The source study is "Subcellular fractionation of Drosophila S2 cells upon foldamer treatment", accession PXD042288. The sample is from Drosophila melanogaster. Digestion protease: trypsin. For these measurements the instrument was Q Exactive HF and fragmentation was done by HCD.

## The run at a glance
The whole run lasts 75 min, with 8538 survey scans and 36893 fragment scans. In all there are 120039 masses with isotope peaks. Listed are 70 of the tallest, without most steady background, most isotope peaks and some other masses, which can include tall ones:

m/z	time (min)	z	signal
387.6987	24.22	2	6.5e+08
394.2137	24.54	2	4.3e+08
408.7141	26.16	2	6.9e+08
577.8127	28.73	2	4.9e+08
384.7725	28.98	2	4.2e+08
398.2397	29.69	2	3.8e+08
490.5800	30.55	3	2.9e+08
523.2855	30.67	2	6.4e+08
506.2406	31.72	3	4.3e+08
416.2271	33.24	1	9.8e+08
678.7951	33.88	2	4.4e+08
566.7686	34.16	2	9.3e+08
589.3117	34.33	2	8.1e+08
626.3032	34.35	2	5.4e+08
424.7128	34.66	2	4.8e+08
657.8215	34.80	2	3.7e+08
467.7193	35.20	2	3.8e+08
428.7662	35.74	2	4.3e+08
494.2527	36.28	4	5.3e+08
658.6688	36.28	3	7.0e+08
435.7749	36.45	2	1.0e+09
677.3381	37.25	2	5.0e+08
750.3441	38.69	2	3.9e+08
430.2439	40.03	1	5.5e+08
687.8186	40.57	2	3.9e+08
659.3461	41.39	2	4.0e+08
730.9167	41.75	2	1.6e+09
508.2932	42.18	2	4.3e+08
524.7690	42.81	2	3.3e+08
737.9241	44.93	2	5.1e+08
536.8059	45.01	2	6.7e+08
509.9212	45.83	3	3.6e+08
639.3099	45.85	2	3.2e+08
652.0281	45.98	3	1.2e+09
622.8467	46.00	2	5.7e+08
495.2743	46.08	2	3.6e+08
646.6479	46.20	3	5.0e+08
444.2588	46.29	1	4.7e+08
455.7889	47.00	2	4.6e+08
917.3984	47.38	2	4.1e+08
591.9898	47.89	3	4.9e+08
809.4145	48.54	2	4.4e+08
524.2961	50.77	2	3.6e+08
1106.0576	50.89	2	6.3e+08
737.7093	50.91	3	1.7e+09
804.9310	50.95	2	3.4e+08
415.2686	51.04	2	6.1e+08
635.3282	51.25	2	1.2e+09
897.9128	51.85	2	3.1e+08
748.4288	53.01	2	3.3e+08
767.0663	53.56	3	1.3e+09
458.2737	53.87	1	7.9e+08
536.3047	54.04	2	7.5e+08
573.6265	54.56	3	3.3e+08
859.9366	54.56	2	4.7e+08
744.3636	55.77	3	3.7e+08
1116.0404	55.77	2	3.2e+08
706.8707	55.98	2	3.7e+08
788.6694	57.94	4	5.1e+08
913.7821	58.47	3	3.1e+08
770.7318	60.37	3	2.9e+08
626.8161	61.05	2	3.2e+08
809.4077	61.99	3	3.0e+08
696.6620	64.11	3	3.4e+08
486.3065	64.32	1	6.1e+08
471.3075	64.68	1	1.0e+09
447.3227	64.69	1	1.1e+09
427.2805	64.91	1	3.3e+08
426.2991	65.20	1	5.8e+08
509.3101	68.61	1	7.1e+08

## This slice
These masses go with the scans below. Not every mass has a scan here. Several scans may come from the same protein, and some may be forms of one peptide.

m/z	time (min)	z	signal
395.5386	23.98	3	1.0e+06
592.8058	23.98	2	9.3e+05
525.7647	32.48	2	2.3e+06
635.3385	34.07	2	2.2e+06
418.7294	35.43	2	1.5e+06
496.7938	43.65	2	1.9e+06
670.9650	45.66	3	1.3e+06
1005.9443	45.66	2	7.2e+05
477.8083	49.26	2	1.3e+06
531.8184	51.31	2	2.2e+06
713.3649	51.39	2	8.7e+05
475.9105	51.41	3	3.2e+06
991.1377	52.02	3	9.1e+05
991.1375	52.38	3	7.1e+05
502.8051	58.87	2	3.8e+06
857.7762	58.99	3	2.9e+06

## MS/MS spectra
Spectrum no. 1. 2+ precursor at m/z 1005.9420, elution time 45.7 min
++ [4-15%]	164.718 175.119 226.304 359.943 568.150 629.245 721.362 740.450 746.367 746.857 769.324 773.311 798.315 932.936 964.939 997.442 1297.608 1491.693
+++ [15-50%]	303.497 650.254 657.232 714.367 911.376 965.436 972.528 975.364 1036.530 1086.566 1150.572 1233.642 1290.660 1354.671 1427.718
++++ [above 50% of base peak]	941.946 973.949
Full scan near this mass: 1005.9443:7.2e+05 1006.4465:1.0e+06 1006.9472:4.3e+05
Identified fragments:
175.119,y(1) +R
721.362,y(6)
1036.530,y(9) +PAF
1150.572,y(10) +N
1354.671,y(12) +GF
1491.693,y(13) +H
746.367,y(13)^2+
657.232,b(5)
975.364,b(8) +GFN
972.528,y(9)-CH4SO
1086.566,y(10)-CH4SO
1233.642,y(11)-CH4SO
1290.660,y(12)-CH4SO
1427.718,y(13)-CH4SO
714.367,y(13)-CH4SO^2+
650.254,b(6)-CH4SO
973.949,precursor-CH4SO^2+
997.442,precursor-NH3^2+
Putative peptide: (ac)-M(ox)NSEHGFNPAFNM(ox)ATIR (probable, 90%)
Protein: AP-1 complex subunit gamma (AP-1gamma, Q86B59)

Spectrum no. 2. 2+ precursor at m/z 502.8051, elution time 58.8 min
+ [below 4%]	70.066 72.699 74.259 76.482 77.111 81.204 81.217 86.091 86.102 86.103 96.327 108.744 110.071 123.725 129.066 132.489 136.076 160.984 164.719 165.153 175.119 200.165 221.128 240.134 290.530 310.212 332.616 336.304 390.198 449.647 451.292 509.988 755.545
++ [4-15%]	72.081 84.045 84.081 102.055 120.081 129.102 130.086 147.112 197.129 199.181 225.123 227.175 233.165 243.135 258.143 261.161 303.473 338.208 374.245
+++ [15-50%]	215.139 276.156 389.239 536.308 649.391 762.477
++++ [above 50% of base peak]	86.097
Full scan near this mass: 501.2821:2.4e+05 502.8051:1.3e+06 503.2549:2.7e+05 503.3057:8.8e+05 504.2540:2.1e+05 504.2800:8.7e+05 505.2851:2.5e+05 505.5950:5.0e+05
Identified fragments:
147.112,y(1) +K
276.156,y(2) +E
389.239,y(3) +L
536.308,y(4) +F
649.391,y(5) +L
762.477,y(6) +L
243.135,b(2) +EL
129.102,y(1)-H2O
130.086,y(1)-NH3
258.143,y(2)-H2O
225.123,b(2)-H2O
338.208,b(3)-H2O
451.292,b(4)-H2O
102.055,a(1)
215.139,a(2)
199.181,internal-LL-CO
227.175,internal-LL
233.165,internal-LF-CO
261.161,internal-LF
374.245,internal-LLF
84.045,imm E-H2O
84.081,imm K-NH3
86.097,imm L/I
120.081,imm F
Putative peptide: ELLLFLEK (secure, 99%)
Protein: AP-1 complex subunit gamma (AP-1gamma, Q86B59)

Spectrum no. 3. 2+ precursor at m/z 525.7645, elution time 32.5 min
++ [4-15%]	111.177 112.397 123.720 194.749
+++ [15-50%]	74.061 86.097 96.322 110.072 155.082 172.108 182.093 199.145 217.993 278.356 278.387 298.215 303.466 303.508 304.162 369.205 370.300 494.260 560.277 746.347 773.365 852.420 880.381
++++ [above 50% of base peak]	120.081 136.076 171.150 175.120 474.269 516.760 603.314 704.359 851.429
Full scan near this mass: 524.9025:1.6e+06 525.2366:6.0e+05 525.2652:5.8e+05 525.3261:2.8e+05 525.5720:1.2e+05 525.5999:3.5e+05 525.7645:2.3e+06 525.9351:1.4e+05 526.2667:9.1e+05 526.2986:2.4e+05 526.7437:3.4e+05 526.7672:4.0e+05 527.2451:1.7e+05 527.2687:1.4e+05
Identified fragments:
175.120,y(1) +R
304.162,y(2) +E
474.269,y(4) +AV
603.314,y(5) +E
704.359,y(6) +T
851.429,y(7) +F
182.093,b(2)-H2O
172.108,a(2)
516.760,precursor-H2O^2+
74.061,imm T
120.081,imm F
Putative peptide: QAFTEAVER (secure, 99%)
Protein: AP-1 complex subunit gamma (AP-1gamma, Q86B59)

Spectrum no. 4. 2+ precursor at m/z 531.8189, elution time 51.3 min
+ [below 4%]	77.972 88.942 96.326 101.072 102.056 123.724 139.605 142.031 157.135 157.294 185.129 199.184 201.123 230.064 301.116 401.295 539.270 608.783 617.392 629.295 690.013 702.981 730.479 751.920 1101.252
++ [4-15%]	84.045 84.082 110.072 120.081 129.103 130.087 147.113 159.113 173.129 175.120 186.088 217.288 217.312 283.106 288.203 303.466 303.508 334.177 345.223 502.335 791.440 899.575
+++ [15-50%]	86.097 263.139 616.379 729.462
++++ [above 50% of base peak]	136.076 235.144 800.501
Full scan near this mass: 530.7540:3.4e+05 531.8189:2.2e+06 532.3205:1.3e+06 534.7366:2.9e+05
Identified fragments:
175.120,y(1) +R
288.203,y(2) +L
502.335,y(4) +TL
616.379,y(5) +N
729.462,y(6) +L
800.501,y(7) +A
899.575,y(8) +V
263.139,b(2) +YV
334.177,b(3) +A
235.144,a(2)
157.135,internal-AL-CO
185.129,internal-AL
86.097,imm L/I
136.076,imm Y
Putative peptide: YVALNTLLR (secure, 99%)
Protein: AP-1 complex subunit gamma (AP-1gamma, Q86B59)

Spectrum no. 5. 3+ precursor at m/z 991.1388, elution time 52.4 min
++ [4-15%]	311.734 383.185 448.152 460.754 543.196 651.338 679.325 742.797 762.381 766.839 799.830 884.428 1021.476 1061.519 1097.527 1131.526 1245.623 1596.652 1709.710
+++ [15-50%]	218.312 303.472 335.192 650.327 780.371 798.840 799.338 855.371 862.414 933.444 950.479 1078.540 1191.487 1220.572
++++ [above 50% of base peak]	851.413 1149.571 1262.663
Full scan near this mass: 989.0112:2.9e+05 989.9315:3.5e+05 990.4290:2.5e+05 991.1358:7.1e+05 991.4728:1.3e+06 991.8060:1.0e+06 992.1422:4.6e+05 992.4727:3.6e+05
Identified fragments:
335.192,y(3) +TSK
679.325,y(6) +NTE
780.371,y(7) +T
851.413,y(8) +A
950.479,y(9) +V
1078.540,y(10) +Q
1149.571,y(11) +A
1262.663,y(12) +L
650.327,b(6)
862.414,b(8) +PD
933.444,b(9) +A
1220.572,b(12) +SEA
1596.652,b(15) +M(ox)ND
798.840,b(15)^2+
855.371,b(16)^2+ +I
1061.519,y(10)-NH3
1245.623,y(12)-NH3
1131.526,b(11)-H2O
448.152,internal-AM(ox)ND
799.338,b(15)^2+ iso1
Putative peptide: ILGHNDPDASEAM(ox)NDILAQVATNTETSK (probable, 90%)
Protein: AP-1 complex subunit gamma (AP-1gamma, Q86B59)

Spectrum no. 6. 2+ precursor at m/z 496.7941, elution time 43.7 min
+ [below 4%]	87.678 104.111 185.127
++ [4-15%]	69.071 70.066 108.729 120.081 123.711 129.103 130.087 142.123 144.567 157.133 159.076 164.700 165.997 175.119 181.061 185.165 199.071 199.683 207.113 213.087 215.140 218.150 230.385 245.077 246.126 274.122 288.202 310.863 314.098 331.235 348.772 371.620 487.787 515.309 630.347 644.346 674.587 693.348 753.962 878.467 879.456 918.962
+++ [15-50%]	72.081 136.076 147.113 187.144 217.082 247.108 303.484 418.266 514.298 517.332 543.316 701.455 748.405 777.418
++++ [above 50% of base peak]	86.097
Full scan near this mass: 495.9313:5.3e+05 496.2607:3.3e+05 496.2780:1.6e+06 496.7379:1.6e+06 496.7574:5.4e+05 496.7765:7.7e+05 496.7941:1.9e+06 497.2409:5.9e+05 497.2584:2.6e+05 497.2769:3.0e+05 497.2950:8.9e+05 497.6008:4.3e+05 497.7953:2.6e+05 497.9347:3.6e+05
Identified fragments:
147.113,y(1) +K
218.150,y(2) +A
331.235,y(3) +L
418.266,y(4) +S
517.332,y(5) +V
701.455,y(7) +AL
129.103,y(1)-H2O
130.087,y(1)-NH3
274.122,b(2)-H2O
644.346,b(6)-H2O
487.787,precursor-H2O^2+
72.081,imm V
86.097,imm L/I
136.076,imm Y
Putative peptide: QYALVSLAK (secure, 99%)
Protein: AP-1 complex subunit gamma (AP-1gamma, Q86B59)
Probably mixed in: ITFSPDLAK (2+), giving b(2) 215.140, y(5) 543.316, y(6) 630.347, y(7) 777.418, y(8) 878.467

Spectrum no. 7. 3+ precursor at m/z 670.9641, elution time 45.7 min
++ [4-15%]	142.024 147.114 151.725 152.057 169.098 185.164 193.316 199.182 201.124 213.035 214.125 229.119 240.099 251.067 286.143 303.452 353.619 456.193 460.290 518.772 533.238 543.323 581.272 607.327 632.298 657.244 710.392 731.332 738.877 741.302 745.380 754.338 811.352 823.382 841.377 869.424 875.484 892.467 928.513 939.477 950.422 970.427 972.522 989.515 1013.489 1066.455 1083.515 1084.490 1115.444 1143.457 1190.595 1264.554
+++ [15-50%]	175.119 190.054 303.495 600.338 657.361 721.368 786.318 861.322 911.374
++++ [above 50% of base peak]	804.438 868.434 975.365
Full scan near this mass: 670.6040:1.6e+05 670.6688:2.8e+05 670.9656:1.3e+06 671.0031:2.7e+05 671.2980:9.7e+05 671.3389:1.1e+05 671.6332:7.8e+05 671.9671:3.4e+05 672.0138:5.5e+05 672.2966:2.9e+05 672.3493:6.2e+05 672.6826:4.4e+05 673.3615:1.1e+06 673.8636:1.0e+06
The same neutral mass as scan 1, in a different charge state and at about the same time. Recurring here: scan 1's b(8), y(1) and y(6).
Identified fragments:
175.119,y(1) +R
460.290,y(4) +ATI
607.327,y(5) +M(ox)
721.368,y(6) +N
868.434,y(7) +F
939.477,y(8) +A
518.772,y(9)^2+ +P
190.054,b(1) +(ac)-M(ox)
861.322,b(7)
975.365,b(8) +N
1143.457,b(10) +PA
543.323,y(5)-CH4SO
804.438,y(7)-CH4SO
240.099,b(2)-CH4SO
Putative peptide: (ac)-M(ox)NSEHGFNPAFNM(ox)ATIR (secure, 99%)
Protein: AP-1 complex subunit gamma (AP-1gamma, Q86B59)

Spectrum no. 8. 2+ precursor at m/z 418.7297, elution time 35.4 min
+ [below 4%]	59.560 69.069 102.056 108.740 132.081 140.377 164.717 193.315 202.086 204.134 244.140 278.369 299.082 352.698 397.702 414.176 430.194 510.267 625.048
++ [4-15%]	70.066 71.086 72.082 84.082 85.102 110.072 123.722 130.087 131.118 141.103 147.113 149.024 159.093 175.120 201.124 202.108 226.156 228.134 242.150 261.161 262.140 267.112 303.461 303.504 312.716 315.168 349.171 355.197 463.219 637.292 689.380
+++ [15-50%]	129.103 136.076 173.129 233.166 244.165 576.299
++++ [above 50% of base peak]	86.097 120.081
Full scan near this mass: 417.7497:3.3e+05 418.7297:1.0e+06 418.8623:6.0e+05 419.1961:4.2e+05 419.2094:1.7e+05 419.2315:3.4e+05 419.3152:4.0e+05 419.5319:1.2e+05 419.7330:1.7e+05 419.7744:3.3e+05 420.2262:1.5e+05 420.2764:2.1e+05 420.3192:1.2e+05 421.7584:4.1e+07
Identified fragments:
147.113,y(1) +K
262.140,y(2) +D
349.171,y(3) +S
463.219,y(4) +N
576.299,y(5) +L
689.380,y(6) +L
261.161,b(2) +FL
129.103,y(1)-H2O
130.087,y(1)-NH3
233.166,a(2)
228.134,internal-LN
315.168,internal-LNS
430.194,internal-LNSD
84.082,imm K-NH3
86.097,imm L/I
120.081,imm F
Putative peptide: FLLNSDK (secure, 99%)
Protein: AP-1 complex subunit gamma (AP-1gamma, Q86B59)

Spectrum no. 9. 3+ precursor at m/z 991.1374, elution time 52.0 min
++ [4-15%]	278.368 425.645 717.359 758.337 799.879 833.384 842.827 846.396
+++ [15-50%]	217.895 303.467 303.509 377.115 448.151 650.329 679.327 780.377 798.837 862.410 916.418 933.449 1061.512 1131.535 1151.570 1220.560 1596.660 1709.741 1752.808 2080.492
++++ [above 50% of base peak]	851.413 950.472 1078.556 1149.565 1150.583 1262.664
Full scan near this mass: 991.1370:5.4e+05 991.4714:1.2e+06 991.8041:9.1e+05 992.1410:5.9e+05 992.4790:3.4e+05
The same precursor as scan 5 and at about the same time. Recurring here: that scan's b(9), b(12), b(15), b(15)^2+, y(6), y(7), y(8) and y(12).
Identified fragments:
679.327,y(6)
780.377,y(7) +T
851.413,y(8) +A
1262.664,y(12)
650.329,b(6)
862.410,b(8) +PD
933.449,b(9) +A
1220.560,b(12) +SEA
1596.660,b(15) +M(ox)ND
798.837,b(15)^2+
1709.741,b(16) +I
1061.512,y(10)-NH3
916.418,b(9)-NH3
377.115,internal-M(ox)ND
448.151,internal-AM(ox)ND
Putative peptide: ILGHNDPDASEAM(ox)NDILAQVATNTETSK (probable, 90%)
Protein: AP-1 complex subunit gamma (AP-1gamma, Q86B59)

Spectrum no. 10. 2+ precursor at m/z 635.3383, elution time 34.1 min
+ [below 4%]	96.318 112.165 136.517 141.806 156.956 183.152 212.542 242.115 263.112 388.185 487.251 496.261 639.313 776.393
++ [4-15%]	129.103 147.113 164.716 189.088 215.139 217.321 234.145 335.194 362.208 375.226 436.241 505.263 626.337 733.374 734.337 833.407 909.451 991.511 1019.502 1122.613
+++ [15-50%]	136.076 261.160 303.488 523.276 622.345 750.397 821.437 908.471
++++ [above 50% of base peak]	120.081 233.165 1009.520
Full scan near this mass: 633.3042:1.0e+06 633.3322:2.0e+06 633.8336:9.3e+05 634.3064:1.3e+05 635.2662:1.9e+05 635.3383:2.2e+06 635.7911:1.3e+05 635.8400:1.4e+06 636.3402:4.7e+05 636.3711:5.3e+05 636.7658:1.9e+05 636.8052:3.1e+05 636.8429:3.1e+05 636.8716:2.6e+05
Identified fragments:
147.113,y(1) +K
234.145,y(2) +S
335.194,y(3) +T
436.241,y(4) +T
523.276,y(5) +S
622.345,y(6) +V
750.397,y(7) +Q
821.437,y(8) +A
908.471,y(9) +S
1009.520,y(10) +T
505.263,y(10)^2+
1122.613,y(11) +L
261.160,b(2) +FL
362.208,b(3) +T
129.103,y(1)-H2O
733.374,y(7)-NH3
991.511,y(10)-H2O
496.261,y(10)-H2O^2+
1019.502,b(10)-NH3
233.165,a(2)
626.337,precursor-H2O^2+
189.088,internal-TS
215.139,internal-LT
388.185,internal-TSAQ
120.081,imm F
Putative peptide: FLTSAQVSTTSK (secure, 99%)
Protein: AP-1 complex subunit gamma (AP-1gamma, Q86B59)

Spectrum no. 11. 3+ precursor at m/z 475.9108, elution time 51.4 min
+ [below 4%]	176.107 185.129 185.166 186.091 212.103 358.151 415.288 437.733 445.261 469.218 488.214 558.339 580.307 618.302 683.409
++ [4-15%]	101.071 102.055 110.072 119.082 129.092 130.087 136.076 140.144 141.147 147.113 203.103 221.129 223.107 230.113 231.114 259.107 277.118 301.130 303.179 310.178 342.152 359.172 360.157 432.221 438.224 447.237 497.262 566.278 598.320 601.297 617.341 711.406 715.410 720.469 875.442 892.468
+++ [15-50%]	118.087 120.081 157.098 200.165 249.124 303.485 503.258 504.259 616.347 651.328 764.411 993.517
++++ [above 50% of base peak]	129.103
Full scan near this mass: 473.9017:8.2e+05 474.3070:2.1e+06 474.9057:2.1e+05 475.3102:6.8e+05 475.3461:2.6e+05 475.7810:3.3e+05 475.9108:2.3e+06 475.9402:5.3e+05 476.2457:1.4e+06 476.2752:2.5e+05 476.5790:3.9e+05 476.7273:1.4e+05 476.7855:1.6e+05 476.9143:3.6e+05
Identified fragments:
147.113,y(1) +K
310.178,y(2) +Y
447.237,y(3) +H
504.259,y(4) +G
651.328,y(5) +F
764.411,y(6) +L
892.468,y(7) +Q
993.517,y(8) +T
497.262,y(8)^2+
157.098,b(2) +GV
130.087,y(1)-NH3
875.442,y(7)-NH3
438.224,y(7)-NH3^2+
129.103,a(2)
212.103,internal-TQ-H2O
221.129,internal-FT-CO
230.113,internal-TQ
231.114,internal-FT-H2O
249.124,internal-FT
259.107,internal-EF-H2O
277.118,internal-EF
301.130,internal-HY
358.151,internal-GHY
101.071,imm Q
102.055,imm E
110.072,imm H
120.081,imm F
136.076,imm Y
Putative peptide: GVEFTQLFGHYK (secure, 99%)
Protein: AP-1 complex subunit gamma (AP-1gamma, Q86B59)
Probably mixed in: QLVAEGLVLAEQR (3+), giving y(2) 303.179, y(3) 432.221, y(4) 503.258, b(6) 598.320, y(5) 616.347, b(7) 711.406, y(6) 715.410

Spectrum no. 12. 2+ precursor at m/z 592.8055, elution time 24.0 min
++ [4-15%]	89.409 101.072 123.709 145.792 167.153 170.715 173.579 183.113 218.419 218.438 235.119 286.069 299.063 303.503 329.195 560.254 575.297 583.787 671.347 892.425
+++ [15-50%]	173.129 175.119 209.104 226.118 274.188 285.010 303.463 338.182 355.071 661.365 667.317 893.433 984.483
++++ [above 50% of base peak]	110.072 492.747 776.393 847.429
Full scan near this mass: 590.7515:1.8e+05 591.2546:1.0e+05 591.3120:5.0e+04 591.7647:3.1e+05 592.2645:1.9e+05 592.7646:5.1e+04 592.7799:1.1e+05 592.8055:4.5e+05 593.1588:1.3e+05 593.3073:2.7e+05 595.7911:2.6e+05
Identified fragments:
175.119,y(1) +R
661.365,y(6)
776.393,y(7) +D
847.429,y(8) +A
984.483,y(9) +H
492.747,y(9)^2+
338.182,b(3) +TVH
183.113,b(2)-H2O
173.129,a(2)
209.104,internal-HA
101.072,imm Q
110.072,imm H
Putative peptide: TVHADTSAVQR (secure, 99%)
Protein: AP-1 complex subunit gamma (AP-1gamma, Q86B59)

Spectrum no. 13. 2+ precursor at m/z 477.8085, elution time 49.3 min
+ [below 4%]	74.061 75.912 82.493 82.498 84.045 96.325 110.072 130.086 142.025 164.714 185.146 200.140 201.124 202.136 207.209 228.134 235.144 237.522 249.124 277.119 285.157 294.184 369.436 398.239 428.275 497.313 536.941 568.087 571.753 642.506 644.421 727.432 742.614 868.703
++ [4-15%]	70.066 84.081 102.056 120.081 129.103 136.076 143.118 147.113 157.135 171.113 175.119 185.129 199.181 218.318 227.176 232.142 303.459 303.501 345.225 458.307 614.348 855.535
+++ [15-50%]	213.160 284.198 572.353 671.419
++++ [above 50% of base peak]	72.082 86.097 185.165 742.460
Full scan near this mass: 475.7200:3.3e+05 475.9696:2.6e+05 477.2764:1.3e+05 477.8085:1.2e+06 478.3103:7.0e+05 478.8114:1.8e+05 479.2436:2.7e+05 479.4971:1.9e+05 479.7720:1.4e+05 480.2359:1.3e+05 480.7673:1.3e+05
Identified fragments:
175.119,y(1) +R
232.142,y(2) +G
345.225,y(3) +L
458.307,y(4) +I
572.353,y(5) +N
671.419,y(6) +V
742.460,y(7) +A
855.535,y(8) +L
428.275,y(8)^2+
213.160,b(2) +VL
284.198,b(3) +A
497.313,b(5) +VN
185.165,a(2)
143.118,internal-AV-CO
157.135,internal-LA-CO
171.113,internal-AV
185.129,internal-LA
199.181,internal-IL-CO
200.140,internal-NI-CO
227.176,internal-IL
228.134,internal-NI
285.157,internal-AVN
398.239,internal-LAVN
72.082,imm V
86.097,imm L/I
Putative peptide: VLAVNILGR (secure, 99%)
Protein: AP-1 complex subunit gamma (AP-1gamma, Q86B59)

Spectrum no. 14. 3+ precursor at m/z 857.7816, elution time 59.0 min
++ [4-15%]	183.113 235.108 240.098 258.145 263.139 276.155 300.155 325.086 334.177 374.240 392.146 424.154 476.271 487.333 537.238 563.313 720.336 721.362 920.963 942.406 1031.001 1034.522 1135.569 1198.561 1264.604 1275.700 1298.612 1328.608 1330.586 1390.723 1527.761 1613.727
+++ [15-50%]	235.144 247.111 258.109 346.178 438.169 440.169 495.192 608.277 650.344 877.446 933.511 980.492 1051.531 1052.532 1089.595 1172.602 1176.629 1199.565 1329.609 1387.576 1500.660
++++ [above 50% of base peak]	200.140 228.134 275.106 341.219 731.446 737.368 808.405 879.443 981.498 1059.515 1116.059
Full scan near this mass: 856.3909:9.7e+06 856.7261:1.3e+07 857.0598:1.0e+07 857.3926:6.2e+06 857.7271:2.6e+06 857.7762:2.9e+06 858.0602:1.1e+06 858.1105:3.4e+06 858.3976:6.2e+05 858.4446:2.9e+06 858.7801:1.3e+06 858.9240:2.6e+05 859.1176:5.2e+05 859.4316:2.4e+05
Identified fragments:
374.240,y(3) +QVK
731.446,y(6) +PFL
933.511,y(8) +SD
1089.595,y(10) +GV
1176.629,y(11) +S
1275.700,y(12) +V
1390.723,y(13) +D
877.446,y(16)^2+ +PEH
920.963,y(17)^2+ +S
1031.001,y(19)^2+ +GY
1059.515,y(20)^2+ +G
1116.059,y(21)^2+ +L
1172.602,y(22)^2+ +I
228.134,b(2) +NL
341.219,b(3) +I
200.140,a(2)
Putative peptide: NLILGGYSPEHDVSGVSDPFLQVK (probable, 90%)
Protein: AP-1 complex subunit gamma (AP-1gamma, Q86B59)

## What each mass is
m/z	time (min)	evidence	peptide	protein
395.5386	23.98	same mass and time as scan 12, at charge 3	TVHADTSAVQR	AP-1gamma
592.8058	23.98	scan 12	TVHADTSAVQR	AP-1gamma
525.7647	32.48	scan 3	QAFTEAVER	AP-1gamma
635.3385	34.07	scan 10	FLTSAQVSTTSK	AP-1gamma
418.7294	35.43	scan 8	FLLNSDK	AP-1gamma
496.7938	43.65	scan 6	QYALVSLAK	AP-1gamma
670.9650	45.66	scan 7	(ac)-M(ox)NSEHGFNPAFNM(ox)ATIR	AP-1gamma
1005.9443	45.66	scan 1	(ac)-M(ox)NSEHGFNPAFNM(ox)ATIR	AP-1gamma
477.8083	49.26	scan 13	VLAVNILGR	AP-1gamma
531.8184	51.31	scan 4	YVALNTLLR	AP-1gamma
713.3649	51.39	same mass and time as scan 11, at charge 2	GVEFTQLFGHYK	AP-1gamma
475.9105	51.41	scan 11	GVEFTQLFGHYK	AP-1gamma
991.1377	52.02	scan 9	ILGHNDPDASEAM(ox)NDILAQVATNTETSK	AP-1gamma
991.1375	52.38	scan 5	ILGHNDPDASEAM(ox)NDILAQVATNTETSK	AP-1gamma
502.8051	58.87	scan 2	ELLLFLEK	AP-1gamma
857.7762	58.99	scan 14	NLILGGYSPEHDVSGVSDPFLQVK	AP-1gamma

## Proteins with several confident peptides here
- Scans 1, 2, 3, 4, 5, 6, 7, 8, 9, 10, 11, 12, 13 and 14: 12 peptides of AP-1 complex subunit gamma (AP-1gamma, Q86B59). These scans cover residues 1-26, 259-282, 289-316, 341-356, 360-379, 418-425, 549-569 and 600-611 of its 969 residues.